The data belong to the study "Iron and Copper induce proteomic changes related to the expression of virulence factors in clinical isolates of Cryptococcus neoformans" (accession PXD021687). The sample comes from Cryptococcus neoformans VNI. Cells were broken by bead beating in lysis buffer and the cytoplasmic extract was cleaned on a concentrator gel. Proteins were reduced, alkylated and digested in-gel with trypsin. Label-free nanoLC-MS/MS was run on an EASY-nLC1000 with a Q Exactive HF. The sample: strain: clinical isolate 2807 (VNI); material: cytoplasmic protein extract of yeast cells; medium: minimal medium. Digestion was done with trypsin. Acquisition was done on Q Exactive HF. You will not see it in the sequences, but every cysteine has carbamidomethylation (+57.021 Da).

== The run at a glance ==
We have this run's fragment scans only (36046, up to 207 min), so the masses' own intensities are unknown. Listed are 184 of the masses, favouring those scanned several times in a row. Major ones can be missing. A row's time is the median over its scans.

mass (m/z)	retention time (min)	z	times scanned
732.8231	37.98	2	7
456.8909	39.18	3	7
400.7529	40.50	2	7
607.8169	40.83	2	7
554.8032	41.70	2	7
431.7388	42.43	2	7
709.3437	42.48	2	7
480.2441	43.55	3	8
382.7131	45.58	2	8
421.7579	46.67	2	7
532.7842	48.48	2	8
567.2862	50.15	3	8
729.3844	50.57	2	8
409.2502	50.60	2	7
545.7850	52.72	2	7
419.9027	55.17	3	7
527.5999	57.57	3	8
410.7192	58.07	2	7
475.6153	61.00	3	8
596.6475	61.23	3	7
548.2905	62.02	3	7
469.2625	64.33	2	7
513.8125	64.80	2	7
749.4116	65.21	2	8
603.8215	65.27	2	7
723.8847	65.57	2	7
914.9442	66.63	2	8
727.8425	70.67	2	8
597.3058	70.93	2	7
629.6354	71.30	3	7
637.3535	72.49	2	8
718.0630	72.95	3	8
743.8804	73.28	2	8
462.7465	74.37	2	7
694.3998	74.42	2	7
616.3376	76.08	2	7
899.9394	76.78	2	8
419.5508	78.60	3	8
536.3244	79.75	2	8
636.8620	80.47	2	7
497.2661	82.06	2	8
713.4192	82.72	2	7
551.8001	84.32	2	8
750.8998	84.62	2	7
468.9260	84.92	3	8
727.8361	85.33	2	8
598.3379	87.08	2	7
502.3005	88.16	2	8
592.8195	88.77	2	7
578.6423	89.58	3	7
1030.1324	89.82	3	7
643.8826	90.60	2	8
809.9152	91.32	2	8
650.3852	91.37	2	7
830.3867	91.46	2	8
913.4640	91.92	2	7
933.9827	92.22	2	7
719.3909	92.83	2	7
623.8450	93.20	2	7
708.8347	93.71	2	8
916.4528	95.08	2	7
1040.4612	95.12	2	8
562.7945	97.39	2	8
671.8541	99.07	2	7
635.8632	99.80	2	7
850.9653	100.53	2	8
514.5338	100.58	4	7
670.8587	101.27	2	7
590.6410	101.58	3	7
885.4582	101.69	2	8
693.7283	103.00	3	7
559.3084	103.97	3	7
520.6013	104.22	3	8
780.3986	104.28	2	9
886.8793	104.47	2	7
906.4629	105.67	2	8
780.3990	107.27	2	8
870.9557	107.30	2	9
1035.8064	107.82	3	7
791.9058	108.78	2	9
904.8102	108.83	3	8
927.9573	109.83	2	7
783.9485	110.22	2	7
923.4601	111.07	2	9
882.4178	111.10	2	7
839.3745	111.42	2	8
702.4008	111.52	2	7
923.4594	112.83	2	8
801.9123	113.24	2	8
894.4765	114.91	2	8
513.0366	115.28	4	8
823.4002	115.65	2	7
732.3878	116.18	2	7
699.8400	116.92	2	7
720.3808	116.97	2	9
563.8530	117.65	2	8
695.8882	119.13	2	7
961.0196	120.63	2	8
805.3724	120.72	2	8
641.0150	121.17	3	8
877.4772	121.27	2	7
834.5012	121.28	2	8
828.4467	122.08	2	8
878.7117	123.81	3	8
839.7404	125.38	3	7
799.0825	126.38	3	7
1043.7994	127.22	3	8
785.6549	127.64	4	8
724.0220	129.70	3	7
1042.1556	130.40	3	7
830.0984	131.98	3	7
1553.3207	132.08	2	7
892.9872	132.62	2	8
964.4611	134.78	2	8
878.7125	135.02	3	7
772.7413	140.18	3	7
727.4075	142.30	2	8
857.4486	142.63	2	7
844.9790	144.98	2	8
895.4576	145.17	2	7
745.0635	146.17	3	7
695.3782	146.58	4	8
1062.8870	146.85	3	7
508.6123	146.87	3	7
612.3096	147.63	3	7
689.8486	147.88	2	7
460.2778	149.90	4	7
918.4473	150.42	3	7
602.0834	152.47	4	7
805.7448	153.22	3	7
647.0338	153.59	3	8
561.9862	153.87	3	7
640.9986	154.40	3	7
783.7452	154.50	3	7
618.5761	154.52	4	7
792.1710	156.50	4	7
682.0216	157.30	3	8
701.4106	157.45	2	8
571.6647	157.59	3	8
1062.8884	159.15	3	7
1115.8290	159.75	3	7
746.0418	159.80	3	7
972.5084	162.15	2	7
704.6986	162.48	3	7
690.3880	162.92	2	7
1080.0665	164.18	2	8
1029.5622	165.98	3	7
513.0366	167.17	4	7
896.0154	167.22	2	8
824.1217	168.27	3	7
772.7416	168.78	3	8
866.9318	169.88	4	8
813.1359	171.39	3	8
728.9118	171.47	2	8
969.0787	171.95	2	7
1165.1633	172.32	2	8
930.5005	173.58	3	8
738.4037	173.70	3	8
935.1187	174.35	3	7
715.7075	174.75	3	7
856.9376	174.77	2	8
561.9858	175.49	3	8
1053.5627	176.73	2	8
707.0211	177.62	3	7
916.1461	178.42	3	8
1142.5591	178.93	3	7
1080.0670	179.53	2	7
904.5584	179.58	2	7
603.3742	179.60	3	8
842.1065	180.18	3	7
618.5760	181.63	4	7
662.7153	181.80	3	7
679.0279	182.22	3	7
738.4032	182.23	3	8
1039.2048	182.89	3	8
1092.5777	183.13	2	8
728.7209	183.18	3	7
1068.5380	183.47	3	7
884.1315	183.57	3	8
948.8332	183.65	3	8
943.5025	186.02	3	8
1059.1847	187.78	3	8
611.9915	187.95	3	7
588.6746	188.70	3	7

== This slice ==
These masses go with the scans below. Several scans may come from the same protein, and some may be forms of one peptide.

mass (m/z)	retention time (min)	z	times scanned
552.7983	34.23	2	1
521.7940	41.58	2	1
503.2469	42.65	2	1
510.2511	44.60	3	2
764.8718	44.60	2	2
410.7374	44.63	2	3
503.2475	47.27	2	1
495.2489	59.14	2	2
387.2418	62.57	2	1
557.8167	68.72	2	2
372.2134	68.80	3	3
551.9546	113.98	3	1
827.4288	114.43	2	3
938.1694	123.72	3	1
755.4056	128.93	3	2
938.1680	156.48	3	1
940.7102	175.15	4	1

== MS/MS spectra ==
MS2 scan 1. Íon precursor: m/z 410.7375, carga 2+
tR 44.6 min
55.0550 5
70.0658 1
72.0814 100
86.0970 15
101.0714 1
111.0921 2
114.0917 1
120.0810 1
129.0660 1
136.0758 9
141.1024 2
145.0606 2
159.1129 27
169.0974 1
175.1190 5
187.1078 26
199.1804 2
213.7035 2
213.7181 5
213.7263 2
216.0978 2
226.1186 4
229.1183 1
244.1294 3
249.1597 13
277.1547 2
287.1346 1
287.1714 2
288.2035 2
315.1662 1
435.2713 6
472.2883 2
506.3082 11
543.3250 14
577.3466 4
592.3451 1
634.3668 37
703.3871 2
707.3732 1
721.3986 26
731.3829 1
Matched peaks: y1 at 175.1190 | y2 at 288.2035 | y3 at 435.2713 | y4 at 506.3082 | y5 at 577.3466 | y6 at 634.3668 | y7 at 721.3986 | b2 at 187.1078 | b3 at 244.1294 | b4 at 315.1662 | y7-H2O at 703.3871 | b2-H2O at 169.0974 | b3-H2O at 226.1186 | a2 at 159.1129 | a4 at 287.1714 | internal-GA-CO at 101.0714 | internal-GA at 129.0660 | internal-SG at 145.0606 | internal-SGA at 216.0978 | internal-SGAA at 287.1346 | imm V at 72.0814 | imm L/I at 86.0970 | imm F at 120.0810
Suggested sequence: VSGAAFIR
Estimated probability: 0.99
Competing matches: -

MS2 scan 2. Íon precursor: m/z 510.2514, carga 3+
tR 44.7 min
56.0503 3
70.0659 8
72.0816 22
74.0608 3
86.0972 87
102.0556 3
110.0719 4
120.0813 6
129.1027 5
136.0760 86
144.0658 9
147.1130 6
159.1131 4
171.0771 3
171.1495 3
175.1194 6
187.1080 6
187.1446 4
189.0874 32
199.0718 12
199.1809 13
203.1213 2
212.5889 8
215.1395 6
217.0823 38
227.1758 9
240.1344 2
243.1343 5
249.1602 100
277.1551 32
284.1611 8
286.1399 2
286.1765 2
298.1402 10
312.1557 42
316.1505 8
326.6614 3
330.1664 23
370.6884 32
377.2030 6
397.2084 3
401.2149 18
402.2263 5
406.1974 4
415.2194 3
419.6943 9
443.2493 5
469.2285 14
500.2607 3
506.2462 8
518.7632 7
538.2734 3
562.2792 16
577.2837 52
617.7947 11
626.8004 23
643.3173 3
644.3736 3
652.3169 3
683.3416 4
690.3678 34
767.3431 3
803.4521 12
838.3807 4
Matched peaks: y1 at 175.1194 | y3 at 401.2149 | y4 at 538.2734 | y5 at 652.3169 | y5(2+) at 326.6614 | y6 at 767.3431 | y7 at 838.3807 | y7(2+) at 419.6943 | y8(2+) at 469.2285 | y9(2+) at 518.7632 | y10(2+) at 562.2792 | y11(2+) at 626.8004 | y12(2+) at 683.3416 | b2 at 277.1551 | b3 at 406.1974 | y11-H2O(2+) at 617.7947 | a2 at 249.1602 | internal-SV-CO at 159.1131 | internal-SV at 187.1080 | internal-ES-CO at 189.0874 | internal-ES-H2O at 199.0718 | internal-LE-CO at 215.1395 | internal-ES at 217.0823 | internal-LE at 243.1343 | internal-VAD at 286.1399 | internal-SVV at 286.1765 | internal-ESV-H2O at 298.1402 | internal-LES-H2O at 312.1557 | internal-ESV at 316.1505 | internal-LES at 330.1664 | internal-ESVV at 415.2194 | imm P at 70.0659 | imm V at 72.0816 | imm L/I at 86.0972 | imm E at 102.0556 | imm H at 110.0719 | imm Y at 136.0760
Suggested sequence: YLESVVADNHPER
Estimated probability: 0.99
Competing matches: -

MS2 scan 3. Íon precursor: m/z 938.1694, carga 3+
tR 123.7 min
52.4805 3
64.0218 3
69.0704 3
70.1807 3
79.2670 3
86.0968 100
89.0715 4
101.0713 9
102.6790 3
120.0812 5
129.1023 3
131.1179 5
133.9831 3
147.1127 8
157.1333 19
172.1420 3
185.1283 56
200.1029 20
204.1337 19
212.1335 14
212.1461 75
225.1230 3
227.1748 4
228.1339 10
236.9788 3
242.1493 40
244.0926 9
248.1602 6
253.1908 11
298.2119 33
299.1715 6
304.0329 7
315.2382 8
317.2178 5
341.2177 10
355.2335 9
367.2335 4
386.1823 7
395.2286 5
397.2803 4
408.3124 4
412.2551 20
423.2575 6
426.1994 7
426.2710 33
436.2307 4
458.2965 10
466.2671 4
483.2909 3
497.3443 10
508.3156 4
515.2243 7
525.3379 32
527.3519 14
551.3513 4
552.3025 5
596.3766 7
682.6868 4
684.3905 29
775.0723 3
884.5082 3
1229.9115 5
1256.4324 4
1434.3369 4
Matched peaks: y1 at 147.1127 | y3 at 423.2575 | y3(2+) at 212.1335 | y4 at 552.3025 | b2 at 185.1283 | b3 at 298.2119 | b4 at 426.2710 | b5 at 525.3379 | b6 at 596.3766 | y1-H2O at 129.1023 | b5-NH3 at 508.3156 | a2 at 157.1333 | a5 at 497.3443 | internal-LI at 227.1748 | internal-QV at 228.1339 | internal-IQ at 242.1493 | internal-QVA at 299.1715 | internal-IQV at 341.2177 | internal-LIQ at 355.2335 | internal-IQVA at 412.2551 | internal-AHNL at 436.2307 | imm L/I at 86.0968 | imm Q at 101.0713
Suggested sequence: ALIQVATIDYEAHNLQGNPVIEYLK
Estimated probability: 0.90
Competing matches: -
Probably mixed in: AQWESLFETVPEPLTK/2 at m/z 937.98, with b2 at 200.1029 | y2 at 248.1602 | b3 at 386.1823 | y4 at 458.2965 | b4 at 515.2243 | y6 at 684.3905 | y8 at 884.5082

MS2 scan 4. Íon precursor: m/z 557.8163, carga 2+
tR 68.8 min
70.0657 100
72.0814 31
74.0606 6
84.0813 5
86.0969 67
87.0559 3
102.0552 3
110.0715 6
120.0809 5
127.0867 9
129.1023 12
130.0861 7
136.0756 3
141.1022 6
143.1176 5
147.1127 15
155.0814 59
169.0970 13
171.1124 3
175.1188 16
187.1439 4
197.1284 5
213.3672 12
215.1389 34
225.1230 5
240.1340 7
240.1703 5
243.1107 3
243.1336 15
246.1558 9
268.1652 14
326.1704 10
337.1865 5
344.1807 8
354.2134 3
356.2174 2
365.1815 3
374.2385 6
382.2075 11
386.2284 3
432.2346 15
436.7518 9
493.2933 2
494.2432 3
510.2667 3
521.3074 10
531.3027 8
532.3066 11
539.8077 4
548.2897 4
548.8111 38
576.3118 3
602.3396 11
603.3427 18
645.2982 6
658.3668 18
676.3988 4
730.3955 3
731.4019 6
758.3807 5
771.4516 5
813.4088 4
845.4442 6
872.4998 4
Matched peaks: y1 at 147.1127 | y4 at 374.2385 | y5 at 521.3074 | y6 at 658.3668 | y7 at 771.4516 | y7(2+) at 386.2284 | y8 at 872.4998 | y8(2+) at 436.7518 | y9(2+) at 493.2933 | b2 at 243.1336 | b3 at 344.1807 | y1-H2O at 129.1023 | y1-NH3 at 130.0861 | b2-H2O at 225.1230 | b3-H2O at 326.1704 | b5-H2O at 576.3118 | a1 at 102.0552 | a2 at 215.1389 | precursor-H2O(2+) at 548.8111 | imm T at 74.0606 | imm K-NH3 at 84.0813 | imm L/I at 86.0969 | imm H at 110.0715 | imm F at 120.0809
Suggested sequence: ELTIHFGGIK
Estimated probability: 0.99
Competing matches: -

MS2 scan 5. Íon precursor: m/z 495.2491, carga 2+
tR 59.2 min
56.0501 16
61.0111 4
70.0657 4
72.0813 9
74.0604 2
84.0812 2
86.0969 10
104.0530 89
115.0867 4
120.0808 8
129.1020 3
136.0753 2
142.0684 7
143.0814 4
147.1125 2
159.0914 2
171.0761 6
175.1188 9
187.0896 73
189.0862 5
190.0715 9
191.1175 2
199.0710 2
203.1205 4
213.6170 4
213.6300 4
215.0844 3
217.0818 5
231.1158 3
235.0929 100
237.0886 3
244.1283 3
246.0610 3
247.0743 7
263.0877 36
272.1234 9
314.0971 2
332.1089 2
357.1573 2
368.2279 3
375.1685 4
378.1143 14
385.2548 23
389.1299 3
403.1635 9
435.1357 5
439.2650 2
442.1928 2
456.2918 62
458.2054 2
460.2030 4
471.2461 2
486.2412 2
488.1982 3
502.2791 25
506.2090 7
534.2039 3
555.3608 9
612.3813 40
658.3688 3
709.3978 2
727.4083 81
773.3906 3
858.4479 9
Matched peaks: y1 at 175.1188 | y3 at 385.2548 | y4 at 456.2918 | y5 at 555.3608 | y6 at 612.3813 | y7 at 727.4083 | y8 at 858.4479 | b2 at 263.0877 | b3 at 378.1143 | b4 at 435.1357 | b5 at 534.2039 | y3-NH3 at 368.2279 | y4-NH3 at 439.2650 | y7-H2O at 709.3978 | a2 at 235.0929 | a5 at 506.2090 | precursor-H2O(2+) at 486.2412 | internal-MD at 247.0743 | internal-DGV at 272.1234 | internal-MDGV at 403.1635 | imm P at 70.0657 | imm V at 72.0813 | imm L/I at 86.0969 | imm M at 104.0530
Suggested sequence: MMDGVAPLR
Estimated probability: 0.99
Competing matches: -

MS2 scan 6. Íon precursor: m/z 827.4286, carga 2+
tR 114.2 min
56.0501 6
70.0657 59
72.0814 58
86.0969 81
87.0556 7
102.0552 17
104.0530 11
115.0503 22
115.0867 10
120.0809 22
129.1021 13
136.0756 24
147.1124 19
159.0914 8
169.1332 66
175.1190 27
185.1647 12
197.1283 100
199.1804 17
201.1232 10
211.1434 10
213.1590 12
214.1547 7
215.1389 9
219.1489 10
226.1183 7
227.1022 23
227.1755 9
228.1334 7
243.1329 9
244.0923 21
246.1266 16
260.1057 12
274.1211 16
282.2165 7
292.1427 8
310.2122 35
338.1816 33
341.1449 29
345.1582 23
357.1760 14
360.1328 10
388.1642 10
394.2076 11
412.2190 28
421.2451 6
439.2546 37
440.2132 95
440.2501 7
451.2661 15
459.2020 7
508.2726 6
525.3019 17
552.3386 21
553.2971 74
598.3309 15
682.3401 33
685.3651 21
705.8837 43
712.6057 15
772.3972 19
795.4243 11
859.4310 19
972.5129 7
Matched peaks: y1 at 175.1190 | y2 at 338.1816 | y3 at 451.2661 | y4 at 598.3309 | y5 at 685.3651 | y6 at 772.3972 | y7 at 859.4310 | y8 at 972.5129 | y12(2+) at 705.8837 | b2 at 115.0503 | b3 at 244.0923 | b4 at 341.1449 | b5 at 440.2132 | b6 at 553.2971 | b7 at 682.3401 | b8 at 795.4243 | a2 at 87.0556 | a5 at 412.2190 | a6 at 525.3019 | internal-PV-CO at 169.1332 | internal-VI-CO at 185.1647 | internal-PV at 197.1283 | internal-IS at 201.1232 | internal-VI at 213.1590 | internal-IE-CO at 215.1389 | internal-EP at 227.1022 | internal-IE at 243.1329 | internal-PVI at 310.2122 | internal-EPVI at 439.2546 | internal-PVIEI at 552.3386 | imm P at 70.0657 | imm V at 72.0814 | imm L/I at 86.0969 | imm E at 102.0552 | imm F at 120.0809 | imm Y at 136.0756
Suggested sequence: GGEPVIEISSSFLYR
Estimated probability: 0.99
Competing matches: -

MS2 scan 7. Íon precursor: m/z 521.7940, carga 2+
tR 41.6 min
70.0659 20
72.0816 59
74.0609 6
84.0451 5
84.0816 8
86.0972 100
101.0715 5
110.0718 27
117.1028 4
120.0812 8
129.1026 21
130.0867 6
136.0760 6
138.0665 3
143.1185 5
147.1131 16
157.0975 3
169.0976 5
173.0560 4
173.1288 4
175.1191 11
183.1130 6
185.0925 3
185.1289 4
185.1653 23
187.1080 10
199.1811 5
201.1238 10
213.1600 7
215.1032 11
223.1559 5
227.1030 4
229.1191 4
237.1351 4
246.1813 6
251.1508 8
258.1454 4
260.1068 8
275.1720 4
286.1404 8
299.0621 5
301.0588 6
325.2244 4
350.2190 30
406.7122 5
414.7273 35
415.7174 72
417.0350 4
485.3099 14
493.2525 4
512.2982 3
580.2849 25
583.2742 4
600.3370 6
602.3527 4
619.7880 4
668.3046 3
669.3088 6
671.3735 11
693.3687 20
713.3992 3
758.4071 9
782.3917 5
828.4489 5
Matched peaks: y1 at 175.1191 | y4 at 493.2525 | y5 at 580.2849 | y6 at 693.3687 | y7(2+) at 415.7174 | b2 at 213.1600 | b3 at 350.2190 | y7-H2O(2+) at 406.7122 | a2 at 185.1653 | internal-LS-CO at 173.1288 | internal-LS-H2O at 183.1130 | internal-LS at 201.1238 | internal-HL-CO at 223.1559 | internal-VH at 237.1351 | internal-HL at 251.1508 | imm V at 72.0816 | imm L/I at 86.0972 | imm H at 110.0718 | imm F at 120.0812
Suggested sequence: LVHLSNGFR
Estimated probability: 0.99
Competing matches: -
Probably mixed in: GDLSADPIQK/2 at m/z 522.27, with y1 at 147.1131 | b2 at 173.0560 | y2 at 275.1720 | b3 at 286.1404 | y4 at 485.3099 | y5 at 600.3370 | y6 at 671.3735 | y7 at 758.4071

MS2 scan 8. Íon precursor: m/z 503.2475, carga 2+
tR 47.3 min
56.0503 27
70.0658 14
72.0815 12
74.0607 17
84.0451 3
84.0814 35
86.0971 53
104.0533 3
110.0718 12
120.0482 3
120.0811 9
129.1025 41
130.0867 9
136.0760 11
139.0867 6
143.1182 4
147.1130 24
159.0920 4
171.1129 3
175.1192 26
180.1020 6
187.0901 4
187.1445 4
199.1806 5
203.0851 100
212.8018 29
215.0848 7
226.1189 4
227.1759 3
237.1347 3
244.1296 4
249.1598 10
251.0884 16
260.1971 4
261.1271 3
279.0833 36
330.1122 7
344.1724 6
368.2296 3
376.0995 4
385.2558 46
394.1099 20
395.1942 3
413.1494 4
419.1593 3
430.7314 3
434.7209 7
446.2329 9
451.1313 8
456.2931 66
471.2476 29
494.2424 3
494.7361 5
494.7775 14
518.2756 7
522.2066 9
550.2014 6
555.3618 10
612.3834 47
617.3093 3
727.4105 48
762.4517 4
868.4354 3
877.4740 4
Compared with scan 5, this peptide measures about 16.00 Da heavier. Recurring here: scan 5's y1, y3, y4, y5, y6 and y7. Shifted by that mass: scan 5's b2 to 279.0833, b3 to 394.1099, b4 to 451.1313, b5 to 550.2014.
Matched peaks: y1 at 175.1192 | y3 at 385.2558 | y4 at 456.2931 | y5 at 555.3618 | y6 at 612.3834 | y7 at 727.4105 | b2 at 279.0833 | b3 at 394.1099 | b4 at 451.1313 | b5 at 550.2014 | y3-NH3 at 368.2296 | b2-CH4SO at 215.0848 | b3-CH4SO at 330.1122 | b3-H2O at 376.0995 | a1 at 120.0482 | a2 at 251.0884 | a5 at 522.2066 | precursor-CH4SO(2+) at 471.2476 | precursor-H2O(2+) at 494.2424 | precursor-NH3(2+) at 494.7361 | internal-VA-CO at 143.1182 | internal-VA at 171.1129 | imm P at 70.0658 | imm V at 72.0815 | imm L/I at 86.0971 | imm M at 104.0533
Suggested sequence: M[Oxidation]MDGVAPLR
Estimated probability: 0.65
Competing matches: MM[Oxidation]DGVAPLR (0.35)
The fragments leave the site open.

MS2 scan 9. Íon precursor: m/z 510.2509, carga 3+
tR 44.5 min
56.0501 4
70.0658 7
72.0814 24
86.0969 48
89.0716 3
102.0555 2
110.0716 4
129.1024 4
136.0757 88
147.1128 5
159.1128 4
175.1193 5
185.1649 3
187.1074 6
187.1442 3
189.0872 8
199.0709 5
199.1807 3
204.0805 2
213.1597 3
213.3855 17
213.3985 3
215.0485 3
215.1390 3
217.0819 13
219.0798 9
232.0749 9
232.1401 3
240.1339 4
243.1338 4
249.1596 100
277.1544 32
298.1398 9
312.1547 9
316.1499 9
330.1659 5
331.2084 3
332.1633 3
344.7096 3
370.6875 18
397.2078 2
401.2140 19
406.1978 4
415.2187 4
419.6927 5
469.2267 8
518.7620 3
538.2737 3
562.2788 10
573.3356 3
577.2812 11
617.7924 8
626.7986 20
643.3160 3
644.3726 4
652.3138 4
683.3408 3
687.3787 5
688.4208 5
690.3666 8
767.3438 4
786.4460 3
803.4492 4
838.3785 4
Same precursor as scan 2 and at about the same time. Shared peaks include scan 2's y6, y7, y7(2+), y8(2+), y9(2+), y10(2+), y11(2+) and y12(2+).
Matched peaks: y1 at 175.1193 | y3 at 401.2140 | y4 at 538.2737 | y5 at 652.3138 | y6 at 767.3438 | y7 at 838.3785 | y7(2+) at 419.6927 | y8(2+) at 469.2267 | y9(2+) at 518.7620 | y10(2+) at 562.2788 | y11(2+) at 626.7986 | y12(2+) at 683.3408 | b2 at 277.1544 | b3 at 406.1978 | y11-H2O(2+) at 617.7924 | a2 at 249.1596 | internal-SV-CO at 159.1128 | internal-SV at 187.1074 | internal-ES-CO at 189.0872 | internal-ES-H2O at 199.0709 | internal-LE-CO at 215.1390 | internal-ES at 217.0819 | internal-LE at 243.1338 | internal-ESV-H2O at 298.1398 | internal-LES-H2O at 312.1547 | internal-ESV at 316.1499 | internal-LES at 330.1659 | internal-ESVV at 415.2187 | imm P at 70.0658 | imm V at 72.0814 | imm L/I at 86.0969 | imm E at 102.0555 | imm H at 110.0716 | imm Y at 136.0757
Suggested sequence: YLESVVADNHPER
Estimated probability: 0.99
Competing matches: -
Probably mixed in: ACVNELVGR/2 at m/z 509.26, with b2 at 232.0749 | y2 at 232.1401 | y3 at 331.2084 | y5 at 573.3356 | y6 at 687.3787 | y7 at 786.4460

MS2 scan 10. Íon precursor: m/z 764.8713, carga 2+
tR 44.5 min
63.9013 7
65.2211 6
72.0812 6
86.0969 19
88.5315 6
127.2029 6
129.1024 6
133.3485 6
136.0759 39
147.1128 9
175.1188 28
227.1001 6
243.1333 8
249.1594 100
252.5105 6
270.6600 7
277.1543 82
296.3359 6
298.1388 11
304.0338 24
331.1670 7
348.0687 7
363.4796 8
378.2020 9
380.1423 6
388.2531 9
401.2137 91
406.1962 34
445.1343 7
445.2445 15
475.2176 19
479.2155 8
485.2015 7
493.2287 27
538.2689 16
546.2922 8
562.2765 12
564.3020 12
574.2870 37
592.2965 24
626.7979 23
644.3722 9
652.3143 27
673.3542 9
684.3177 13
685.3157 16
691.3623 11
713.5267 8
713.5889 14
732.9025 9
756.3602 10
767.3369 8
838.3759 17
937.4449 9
The same neutral mass as scan 9, in a different charge state and at about the same time. Recurring here: that scan's y1, y3, y4, y5, y6, y7, y10(2+) and y11(2+).
Matched peaks: y1 at 175.1188 | y3 at 401.2137 | y4 at 538.2689 | y5 at 652.3143 | y6 at 767.3369 | y7 at 838.3759 | y8 at 937.4449 | y10(2+) at 562.2765 | y11(2+) at 626.7979 | b2 at 277.1543 | b3 at 406.1962 | b4 at 493.2287 | b5 at 592.2965 | b6 at 691.3623 | b4-H2O at 475.2176 | b5-H2O at 574.2870 | b6-H2O at 673.3542 | a2 at 249.1594 | a3 at 378.2020 | a5 at 564.3020 | precursor-NH3(2+) at 756.3602 | internal-PE at 227.1001 | internal-LE at 243.1333 | imm V at 72.0812 | imm L/I at 86.0969 | imm Y at 136.0759
Suggested sequence: YLESVVADNHPER
Estimated probability: 0.99
Competing matches: -

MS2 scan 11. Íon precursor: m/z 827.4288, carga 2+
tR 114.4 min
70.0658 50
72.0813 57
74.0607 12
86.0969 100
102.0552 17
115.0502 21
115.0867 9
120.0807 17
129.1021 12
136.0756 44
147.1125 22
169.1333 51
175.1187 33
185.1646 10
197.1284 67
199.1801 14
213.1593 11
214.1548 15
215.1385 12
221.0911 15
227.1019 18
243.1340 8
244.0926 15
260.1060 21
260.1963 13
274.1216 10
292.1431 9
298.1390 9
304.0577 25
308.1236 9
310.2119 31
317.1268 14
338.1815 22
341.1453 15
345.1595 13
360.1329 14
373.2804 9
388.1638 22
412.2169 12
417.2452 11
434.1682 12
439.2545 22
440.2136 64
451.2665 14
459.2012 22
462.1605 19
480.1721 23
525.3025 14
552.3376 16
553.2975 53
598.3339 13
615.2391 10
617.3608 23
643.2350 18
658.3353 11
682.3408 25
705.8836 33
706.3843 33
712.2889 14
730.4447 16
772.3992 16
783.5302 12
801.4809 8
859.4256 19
Same precursor as scan 6 and at about the same time. The peaks in common include scan 6's b7, y1, y2, y3, y4, y6, y7 and y12(2+).
Matched peaks: y1 at 175.1187 | y2 at 338.1815 | y3 at 451.2665 | y4 at 598.3339 | y6 at 772.3992 | y7 at 859.4256 | y12(2+) at 705.8836 | b2 at 115.0502 | b3 at 244.0926 | b4 at 341.1453 | b5 at 440.2136 | b6 at 553.2975 | b7 at 682.3408 | a5 at 412.2169 | a6 at 525.3025 | internal-PV-CO at 169.1333 | internal-VI-CO at 185.1646 | internal-PV at 197.1284 | internal-VI at 213.1593 | internal-IE-CO at 215.1385 | internal-EP at 227.1019 | internal-IE at 243.1340 | internal-PVI at 310.2119 | internal-EPVI at 439.2545 | internal-PVIEI at 552.3376 | imm P at 70.0658 | imm V at 72.0813 | imm L/I at 86.0969 | imm E at 102.0552 | imm F at 120.0807 | imm Y at 136.0756 | y12(2+)+i at 706.3843
Suggested sequence: GGEPVIEISSSFLYR
Estimated probability: 0.99
Competing matches: -

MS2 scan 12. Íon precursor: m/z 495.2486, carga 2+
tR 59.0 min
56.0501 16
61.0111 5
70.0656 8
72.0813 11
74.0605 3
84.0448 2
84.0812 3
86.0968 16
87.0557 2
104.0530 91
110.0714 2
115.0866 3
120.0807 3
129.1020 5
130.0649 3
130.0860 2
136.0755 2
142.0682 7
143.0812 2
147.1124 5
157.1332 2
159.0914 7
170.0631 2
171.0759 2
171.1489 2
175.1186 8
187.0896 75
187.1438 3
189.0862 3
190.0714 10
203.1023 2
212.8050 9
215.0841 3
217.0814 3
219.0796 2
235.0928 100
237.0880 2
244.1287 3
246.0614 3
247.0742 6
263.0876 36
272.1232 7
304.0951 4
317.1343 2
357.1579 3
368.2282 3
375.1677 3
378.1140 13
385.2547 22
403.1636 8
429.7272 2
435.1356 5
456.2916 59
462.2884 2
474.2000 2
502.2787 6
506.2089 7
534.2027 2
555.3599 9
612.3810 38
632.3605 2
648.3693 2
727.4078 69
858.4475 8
The same precursor as scan 5 and at about the same time. Shared peaks include scan 5's b5, y1, y3, y4, y5, y6, y7 and y8.
Matched peaks: y1 at 175.1186 | y3 at 385.2547 | y4 at 456.2916 | y5 at 555.3599 | y6 at 612.3810 | y7 at 727.4078 | y8 at 858.4475 | y8(2+) at 429.7272 | b2 at 263.0876 | b3 at 378.1140 | b4 at 435.1356 | b5 at 534.2027 | y3-NH3 at 368.2282 | a2 at 235.0928 | a5 at 506.2089 | internal-MD-CO at 219.0796 | internal-MD at 247.0742 | internal-DGV at 272.1232 | internal-MDG at 304.0951 | internal-MDGV at 403.1636 | imm P at 70.0656 | imm V at 72.0813 | imm L/I at 86.0968 | imm M at 104.0530
Suggested sequence: MMDGVAPLR
Estimated probability: 0.99
Competing matches: -

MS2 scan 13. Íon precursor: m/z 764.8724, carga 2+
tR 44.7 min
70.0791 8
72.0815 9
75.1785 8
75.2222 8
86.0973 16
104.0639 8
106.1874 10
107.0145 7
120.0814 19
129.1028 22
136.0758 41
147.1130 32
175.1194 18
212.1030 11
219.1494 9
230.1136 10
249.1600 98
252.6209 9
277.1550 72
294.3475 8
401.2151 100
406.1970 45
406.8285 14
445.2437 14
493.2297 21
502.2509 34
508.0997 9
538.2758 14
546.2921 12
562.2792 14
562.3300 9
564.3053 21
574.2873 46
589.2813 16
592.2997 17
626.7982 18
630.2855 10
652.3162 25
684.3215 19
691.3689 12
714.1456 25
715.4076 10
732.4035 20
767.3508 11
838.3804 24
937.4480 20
The same neutral mass as scan 9, at another charge and at about the same time. The peaks in common include scan 9's y1, y3, y4, y5, y6, y7, y10(2+) and y11(2+).
Matched peaks: y1 at 175.1194 | y3 at 401.2151 | y4 at 538.2758 | y5 at 652.3162 | y6 at 767.3508 | y7 at 838.3804 | y8 at 937.4480 | y10(2+) at 562.2792 | y11(2+) at 626.7982 | b2 at 277.1550 | b3 at 406.1970 | b4 at 493.2297 | b5 at 592.2997 | b6 at 691.3689 | b5-H2O at 574.2873 | a2 at 249.1600 | a5 at 564.3053 | imm V at 72.0815 | imm L/I at 86.0973 | imm Y at 136.0758
Suggested sequence: YLESVVADNHPER
Estimated probability: 0.99
Competing matches: -

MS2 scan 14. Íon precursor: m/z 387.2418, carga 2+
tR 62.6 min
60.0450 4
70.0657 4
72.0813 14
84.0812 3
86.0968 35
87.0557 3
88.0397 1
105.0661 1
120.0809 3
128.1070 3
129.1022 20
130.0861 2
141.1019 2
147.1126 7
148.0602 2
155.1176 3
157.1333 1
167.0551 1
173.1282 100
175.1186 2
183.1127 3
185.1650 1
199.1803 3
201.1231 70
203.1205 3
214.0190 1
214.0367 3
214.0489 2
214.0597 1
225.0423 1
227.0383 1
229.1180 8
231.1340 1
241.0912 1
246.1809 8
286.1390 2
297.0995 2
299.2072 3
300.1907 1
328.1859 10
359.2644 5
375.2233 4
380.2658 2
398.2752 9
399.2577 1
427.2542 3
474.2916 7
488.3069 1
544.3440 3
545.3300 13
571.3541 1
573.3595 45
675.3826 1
Matched peaks: y1 at 147.1126 | y2 at 246.1809 | y3 at 359.2644 | y4 at 474.2916 | y5 at 573.3595 | b2 at 201.1231 | b3 at 300.1907 | y1-H2O at 129.1022 | y1-NH3 at 130.0861 | b2-H2O at 183.1127 | a1 at 60.0450 | a2 at 173.1282 | internal-DI at 229.1180 | internal-IVD at 328.1859 | internal-VDIV at 427.2542 | imm V at 72.0813 | imm K-NH3 at 84.0812 | imm L/I at 86.0968 | imm D at 88.0397
Suggested sequence: SIVDIVK
Estimated probability: 0.98
Competing matches: -

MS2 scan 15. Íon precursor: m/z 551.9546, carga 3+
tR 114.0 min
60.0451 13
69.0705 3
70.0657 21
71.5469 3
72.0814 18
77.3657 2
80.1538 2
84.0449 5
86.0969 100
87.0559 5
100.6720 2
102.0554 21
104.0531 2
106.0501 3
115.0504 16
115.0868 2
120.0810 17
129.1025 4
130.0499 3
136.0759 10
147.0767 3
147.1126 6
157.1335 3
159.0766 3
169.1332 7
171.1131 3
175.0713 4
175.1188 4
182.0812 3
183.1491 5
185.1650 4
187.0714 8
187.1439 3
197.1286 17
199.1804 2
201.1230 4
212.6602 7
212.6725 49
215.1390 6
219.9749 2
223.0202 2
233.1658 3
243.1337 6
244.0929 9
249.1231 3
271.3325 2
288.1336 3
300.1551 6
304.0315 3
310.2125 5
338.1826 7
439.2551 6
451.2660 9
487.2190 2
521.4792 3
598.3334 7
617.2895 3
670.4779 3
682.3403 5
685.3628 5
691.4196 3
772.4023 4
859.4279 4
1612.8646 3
Same neutral mass as scan 6, in a different charge state and at about the same time. Shared peaks include scan 6's b7, y1, y2, y3, y4, y5, y6 and y7.
Matched peaks: y1 at 175.1188 | y2 at 338.1826 | y3 at 451.2660 | y4 at 598.3334 | y5 at 685.3628 | y6 at 772.4023 | y7 at 859.4279 | b2 at 115.0504 | b3 at 244.0929 | b7 at 682.3403 | a2 at 87.0559 | internal-SS-CO at 147.0767 | internal-GE-CO at 159.0766 | internal-PV-CO at 169.1332 | internal-SS at 175.0713 | internal-GE at 187.0714 | internal-PV at 197.1286 | internal-IS at 201.1230 | internal-IE-CO at 215.1390 | internal-IE at 243.1337 | internal-PVI at 310.2125 | internal-EPVI at 439.2551 | imm S at 60.0451 | imm P at 70.0657 | imm V at 72.0814 | imm E-H2O at 84.0449 | imm L/I at 86.0969 | imm E at 102.0554 | imm F at 120.0810 | imm Y at 136.0759
Suggested sequence: GGEPVIEISSSFLYR
Estimated probability: 0.99
Competing matches: -

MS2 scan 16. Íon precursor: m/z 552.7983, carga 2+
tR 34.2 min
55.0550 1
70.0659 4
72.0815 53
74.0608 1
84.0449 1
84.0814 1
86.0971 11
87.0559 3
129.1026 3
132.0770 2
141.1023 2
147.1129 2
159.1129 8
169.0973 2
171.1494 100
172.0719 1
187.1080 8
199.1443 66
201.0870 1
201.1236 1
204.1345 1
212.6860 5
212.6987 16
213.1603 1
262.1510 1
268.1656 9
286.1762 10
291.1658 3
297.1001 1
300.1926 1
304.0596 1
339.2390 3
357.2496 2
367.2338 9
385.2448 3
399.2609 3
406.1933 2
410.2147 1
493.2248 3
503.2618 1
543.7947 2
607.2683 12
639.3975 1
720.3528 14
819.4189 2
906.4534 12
Matched peaks: y1 at 147.1129 | y2 at 204.1345 | y3 at 291.1658 | y4 at 406.1933 | y5 at 493.2248 | y6 at 607.2683 | y7 at 720.3528 | y8 at 819.4189 | y8(2+) at 410.2147 | y9 at 906.4534 | y10(2+) at 503.2618 | b2 at 199.1443 | b3 at 286.1762 | b4 at 385.2448 | y1-H2O at 129.1026 | y2-NH3 at 187.1080 | b3-H2O at 268.1656 | b4-H2O at 367.2338 | a2 at 171.1494 | a4 at 357.2496 | precursor-H2O(2+) at 543.7947 | internal-VI at 213.1603 | internal-SVI at 300.1926 | internal-VSVI at 399.2609 | imm V at 72.0815 | imm K-NH3 at 84.0814 | imm L/I at 86.0971 | imm N at 87.0559
Suggested sequence: VVSVINSDSGK
Estimated probability: 0.99
Competing matches: -

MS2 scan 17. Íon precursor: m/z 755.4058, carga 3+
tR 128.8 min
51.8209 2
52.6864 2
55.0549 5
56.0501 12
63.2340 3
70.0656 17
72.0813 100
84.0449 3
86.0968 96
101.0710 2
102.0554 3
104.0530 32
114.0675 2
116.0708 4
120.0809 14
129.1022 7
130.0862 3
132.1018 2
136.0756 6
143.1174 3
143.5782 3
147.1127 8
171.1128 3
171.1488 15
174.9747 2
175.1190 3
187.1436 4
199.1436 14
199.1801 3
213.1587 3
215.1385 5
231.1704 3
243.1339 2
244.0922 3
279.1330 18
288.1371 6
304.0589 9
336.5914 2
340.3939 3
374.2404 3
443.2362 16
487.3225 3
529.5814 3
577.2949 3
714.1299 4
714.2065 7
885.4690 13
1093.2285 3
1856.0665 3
Matched peaks: y1 at 147.1127 | y3 at 374.2404 | y4 at 487.3225 | y8 at 885.4690 | y8(2+) at 443.2362 | b2 at 199.1436 | b5 at 577.2949 | y1-H2O at 129.1022 | y1-NH3 at 130.0862 | a2 at 171.1488 | internal-VL at 213.1587 | internal-EI-CO at 215.1385 | internal-EI at 243.1339 | internal-VGM at 288.1371 | imm P at 70.0656 | imm V at 72.0813 | imm E-H2O at 84.0449 | imm L/I at 86.0968 | imm Q at 101.0710 | imm E at 102.0554 | imm M at 104.0530 | imm F at 120.0809 | imm Y at 136.0756
Suggested sequence: VVSYQVGFVGMVLPGDEIQVK
Estimated probability: 0.90
Competing matches: -

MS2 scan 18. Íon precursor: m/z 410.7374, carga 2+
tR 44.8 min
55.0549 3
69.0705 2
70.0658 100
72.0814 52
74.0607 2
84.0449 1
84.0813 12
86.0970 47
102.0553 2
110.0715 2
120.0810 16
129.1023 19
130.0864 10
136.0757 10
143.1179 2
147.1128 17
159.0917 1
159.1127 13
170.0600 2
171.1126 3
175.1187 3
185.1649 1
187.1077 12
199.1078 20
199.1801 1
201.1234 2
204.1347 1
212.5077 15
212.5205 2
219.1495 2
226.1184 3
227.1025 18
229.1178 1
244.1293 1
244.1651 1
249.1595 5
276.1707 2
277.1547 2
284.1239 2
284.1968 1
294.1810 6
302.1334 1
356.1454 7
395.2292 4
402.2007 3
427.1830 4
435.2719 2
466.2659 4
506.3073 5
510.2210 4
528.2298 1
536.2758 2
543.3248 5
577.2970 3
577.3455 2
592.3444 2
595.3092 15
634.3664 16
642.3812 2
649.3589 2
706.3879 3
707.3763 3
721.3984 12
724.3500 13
Same precursor as scan 1 and at about the same time. Shared peaks include that scan's b2, b3, y1, y3, y4, y5, y6 and y7.
Matched peaks: y1 at 175.1187 | y3 at 435.2719 | y4 at 506.3073 | y5 at 577.3455 | y6 at 634.3664 | y7 at 721.3984 | b2 at 187.1077 | b3 at 244.1293 | b3-H2O at 226.1184 | a2 at 159.1127 | imm V at 72.0814 | imm L/I at 86.0970 | imm F at 120.0810
Suggested sequence: VSGAAFIR
Estimated probability: 0.99
Competing matches: -

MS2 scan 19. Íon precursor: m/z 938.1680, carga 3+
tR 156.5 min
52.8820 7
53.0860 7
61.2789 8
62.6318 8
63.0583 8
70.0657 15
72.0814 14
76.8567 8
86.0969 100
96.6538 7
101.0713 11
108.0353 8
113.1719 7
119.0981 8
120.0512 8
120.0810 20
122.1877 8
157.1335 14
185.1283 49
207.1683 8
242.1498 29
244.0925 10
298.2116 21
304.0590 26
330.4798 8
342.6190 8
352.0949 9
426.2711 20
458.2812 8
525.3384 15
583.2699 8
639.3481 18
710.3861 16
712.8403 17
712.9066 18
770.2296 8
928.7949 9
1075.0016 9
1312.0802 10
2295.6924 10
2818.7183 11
Same precursor as scan 3, but 33 min later. Shared peaks include that scan's b2, b3, b4 and b5.
Matched peaks: b2 at 185.1283 | b3 at 298.2116 | b4 at 426.2711 | b5 at 525.3384 | a2 at 157.1335 | internal-IQ at 242.1498 | imm P at 70.0657 | imm V at 72.0814 | imm L/I at 86.0969 | imm Q at 101.0713
Suggested sequence: ALIQVATIDYEAHNLQGNPVIEYLK
Estimated probability: 0.60
Competing matches: -

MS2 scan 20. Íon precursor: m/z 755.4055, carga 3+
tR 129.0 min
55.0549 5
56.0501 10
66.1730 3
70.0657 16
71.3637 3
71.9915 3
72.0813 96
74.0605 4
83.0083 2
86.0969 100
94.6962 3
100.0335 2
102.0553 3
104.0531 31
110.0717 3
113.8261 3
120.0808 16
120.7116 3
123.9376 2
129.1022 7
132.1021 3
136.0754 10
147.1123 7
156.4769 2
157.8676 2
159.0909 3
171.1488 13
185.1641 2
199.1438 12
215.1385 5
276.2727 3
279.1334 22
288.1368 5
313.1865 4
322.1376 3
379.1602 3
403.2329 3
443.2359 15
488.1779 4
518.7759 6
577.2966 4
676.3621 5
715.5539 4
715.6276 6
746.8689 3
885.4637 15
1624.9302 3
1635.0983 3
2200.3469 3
Same precursor as scan 17 and at about the same time. Recurring here: scan 17's b2, b5, y1, y8 and y8(2+).
Matched peaks: y1 at 147.1123 | y1(2+) at 74.0605 | y8 at 885.4637 | y8(2+) at 443.2359 | b2 at 199.1438 | b5 at 577.2966 | b6 at 676.3621 | y1-H2O at 129.1022 | a2 at 171.1488 | internal-VGM at 288.1368 | internal-SYQ at 379.1602 | internal-VGFV at 403.2329 | imm P at 70.0657 | imm V at 72.0813 | imm L/I at 86.0969 | imm E at 102.0553 | imm M at 104.0531 | imm F at 120.0808 | imm Y at 136.0754
Suggested sequence: VVSYQVGFVGMVLPGDEIQVK
Estimated probability: 0.90
Competing matches: -

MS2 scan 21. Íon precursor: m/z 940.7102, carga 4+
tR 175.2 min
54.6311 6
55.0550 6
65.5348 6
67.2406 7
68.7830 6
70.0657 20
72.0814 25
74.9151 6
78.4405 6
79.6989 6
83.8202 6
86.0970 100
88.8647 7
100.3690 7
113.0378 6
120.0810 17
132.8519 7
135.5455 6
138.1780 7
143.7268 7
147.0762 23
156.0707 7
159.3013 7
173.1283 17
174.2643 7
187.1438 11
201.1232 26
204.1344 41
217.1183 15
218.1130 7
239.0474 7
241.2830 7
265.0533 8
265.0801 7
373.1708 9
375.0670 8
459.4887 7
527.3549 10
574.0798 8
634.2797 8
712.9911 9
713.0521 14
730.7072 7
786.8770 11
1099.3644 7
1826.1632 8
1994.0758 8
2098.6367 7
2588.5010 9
Matched peaks: y15(2+) at 786.8770 | b2 at 201.1232 | b4 at 373.1708 | b6 at 634.2797 | a2 at 173.1283 | imm P at 70.0657 | imm V at 72.0814 | imm L/I at 86.0970 | imm F at 120.0810
Suggested sequence: ISGDFNPIHVNPYFSDLASLPGTITHGMWSSAATR
Estimated probability: 0.60
Competing matches: -

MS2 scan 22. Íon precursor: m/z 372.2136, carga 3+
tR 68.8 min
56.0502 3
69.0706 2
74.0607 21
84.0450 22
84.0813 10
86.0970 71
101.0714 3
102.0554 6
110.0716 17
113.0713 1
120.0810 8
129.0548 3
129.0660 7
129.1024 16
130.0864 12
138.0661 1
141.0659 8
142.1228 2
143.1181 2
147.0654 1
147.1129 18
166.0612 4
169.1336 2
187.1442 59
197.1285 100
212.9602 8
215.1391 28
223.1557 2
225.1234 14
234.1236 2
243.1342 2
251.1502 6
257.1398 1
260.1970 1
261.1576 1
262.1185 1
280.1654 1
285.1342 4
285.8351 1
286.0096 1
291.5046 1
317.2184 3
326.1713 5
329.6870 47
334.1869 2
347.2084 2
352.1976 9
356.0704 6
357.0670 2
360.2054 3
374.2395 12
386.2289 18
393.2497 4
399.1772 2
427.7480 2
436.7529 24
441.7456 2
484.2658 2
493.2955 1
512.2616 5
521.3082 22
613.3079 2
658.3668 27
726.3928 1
The same neutral mass as scan 4, at another charge and at about the same time. Shared peaks include that scan's b2, y1, y4, y5, y6, y7(2+), y8(2+) and y9(2+).
Matched peaks: y1 at 147.1129 | y1(2+) at 74.0607 | y2 at 260.1970 | y3 at 317.2184 | y4 at 374.2395 | y5 at 521.3082 | y5(2+) at 261.1576 | y6 at 658.3668 | y6(2+) at 329.6870 | y7(2+) at 386.2289 | y8(2+) at 436.7529 | y8(3+) at 291.5046 | y9(2+) at 493.2955 | b2 at 243.1342 | y1-H2O at 129.1024 | y1-NH3 at 130.0864 | y8-H2O(2+) at 427.7480 | b2-H2O at 225.1234 | b3-H2O at 326.1713 | a1 at 102.0554 | a2 at 215.1391 | internal-IH-CO at 223.1557 | internal-IH at 251.1502 | internal-HF-CO at 257.1398 | internal-FGG at 262.1185 | internal-HF at 285.1342 | internal-TIH-H2O at 334.1869 | internal-TIH at 352.1976 | internal-HFGG at 399.1772 | imm E-H2O at 84.0450 | imm K-NH3 at 84.0813 | imm L/I at 86.0970 | imm H at 110.0716 | imm F at 120.0810
Suggested sequence: ELTIHFGGIK
Estimated probability: 0.99
Competing matches: -

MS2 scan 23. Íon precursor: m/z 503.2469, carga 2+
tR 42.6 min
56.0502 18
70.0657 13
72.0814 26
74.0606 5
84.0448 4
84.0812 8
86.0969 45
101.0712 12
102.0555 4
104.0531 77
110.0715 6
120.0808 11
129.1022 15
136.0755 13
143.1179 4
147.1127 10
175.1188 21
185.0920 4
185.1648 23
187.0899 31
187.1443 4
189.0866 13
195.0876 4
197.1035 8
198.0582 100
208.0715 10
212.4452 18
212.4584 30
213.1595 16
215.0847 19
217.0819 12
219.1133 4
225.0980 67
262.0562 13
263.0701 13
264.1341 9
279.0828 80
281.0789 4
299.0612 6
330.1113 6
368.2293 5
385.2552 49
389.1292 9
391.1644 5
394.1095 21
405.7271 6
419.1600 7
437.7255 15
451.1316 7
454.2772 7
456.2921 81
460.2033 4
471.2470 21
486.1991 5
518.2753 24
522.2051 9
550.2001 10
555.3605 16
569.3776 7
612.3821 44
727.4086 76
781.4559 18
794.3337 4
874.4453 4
Relative to scan 5, this peptide measures about 16.00 Da heavier. Recurring here: that scan's y1, y3, y4, y5, y6 and y7. Moved by the same mass: scan 5's b2 to 279.0828, b3 to 394.1095, b4 to 451.1316, b5 to 550.2001, y8 to 874.4453.
Matched peaks: y1 at 175.1188 | y3 at 385.2552 | y4 at 456.2921 | y5 at 555.3605 | y6 at 612.3821 | y7 at 727.4086 | y8 at 874.4453 | y8(2+) at 437.7255 | b2 at 279.0828 | b3 at 394.1095 | b4 at 451.1316 | b5 at 550.2001 | y3-NH3 at 368.2293 | y8-CH4SO(2+) at 405.7271 | b2-CH4SO at 215.0847 | b3-CH4SO at 330.1113 | b5-CH4SO at 486.1991 | a5 at 522.2051 | precursor-CH4SO(2+) at 471.2470 | internal-M[Oxidation]D at 263.0701 | internal-M[Oxidation]DGV at 419.1600 | imm P at 70.0657 | imm V at 72.0814 | imm L/I at 86.0969 | imm M at 104.0531
Suggested sequence: MM[Oxidation]DGVAPLR
Estimated probability: 0.98
Competing matches: -

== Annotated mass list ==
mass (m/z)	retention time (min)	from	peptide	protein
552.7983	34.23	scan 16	VVSVINSDSGK	Fatty acid synthase subunit beta, fungi type (J9VVH4)
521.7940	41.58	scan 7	LVHLSNGFR	Fatty acid synthase subunit beta, fungi type (J9VVH4)
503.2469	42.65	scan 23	MM[Oxidation]DGVAPLR	Fatty acid synthase subunit beta, fungi type (J9VVH4)
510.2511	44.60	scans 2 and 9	YLESVVADNHPER	Fatty acid synthase subunit beta, fungi type (J9VVH4)
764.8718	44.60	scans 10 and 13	YLESVVADNHPER	Fatty acid synthase subunit beta, fungi type (J9VVH4)
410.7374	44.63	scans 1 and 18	VSGAAFIR	Fatty acid synthase subunit beta, fungi type (J9VVH4)
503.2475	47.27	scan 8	M[Oxidation]MDGVAPLR (site uncertain)	Fatty acid synthase subunit beta, fungi type (J9VVH4)
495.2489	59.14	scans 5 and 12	MMDGVAPLR	Fatty acid synthase subunit beta, fungi type (J9VVH4)
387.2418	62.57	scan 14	SIVDIVK	Fatty acid synthase subunit beta, fungi type (J9VVH4)
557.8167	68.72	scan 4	ELTIHFGGIK	Fatty acid synthase subunit beta, fungi type (J9VVH4)
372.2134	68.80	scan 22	ELTIHFGGIK	Fatty acid synthase subunit beta, fungi type (J9VVH4)
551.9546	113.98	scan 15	GGEPVIEISSSFLYR	Fatty acid synthase subunit beta, fungi type (J9VVH4)
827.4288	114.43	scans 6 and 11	GGEPVIEISSSFLYR	Fatty acid synthase subunit beta, fungi type (J9VVH4)
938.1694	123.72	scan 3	ALIQVATIDYEAHNLQGNPVIEYLK	Fatty acid synthase subunit beta, fungi type (J9VVH4)
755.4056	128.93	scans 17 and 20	VVSYQVGFVGMVLPGDEIQVK	Fatty acid synthase subunit beta, fungi type (J9VVH4)
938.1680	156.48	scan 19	ALIQVATIDYEAHNLQGNPVIEYLK (uncertain)	Fatty acid synthase subunit beta, fungi type (J9VVH4), if the peptide is right
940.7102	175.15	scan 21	ISGDFNPIHVNPYFSDLASLPGTITHGMWSSAATR (uncertain)	Fatty acid synthase subunit beta, fungi type (J9VVH4), if the peptide is right

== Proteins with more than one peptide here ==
- Scans 1, 2, 3, 4, 5, 6, 7, 8, 9, 10, 11, 12, 13, 14, 15, 16, 17, 18, 20, 22 and 23: 10 peptides of Fatty acid synthase subunit beta, fungi type (CNAG_02099, J9VVH4). These scans cover residues 1370-1387, 1398-1408, 1419-1433, 1506-1513, 1518-1542, 1617-1650, 1730-1736 and 1741-1750 of its 2514 residues. Scans 19 and 21 may belong here too.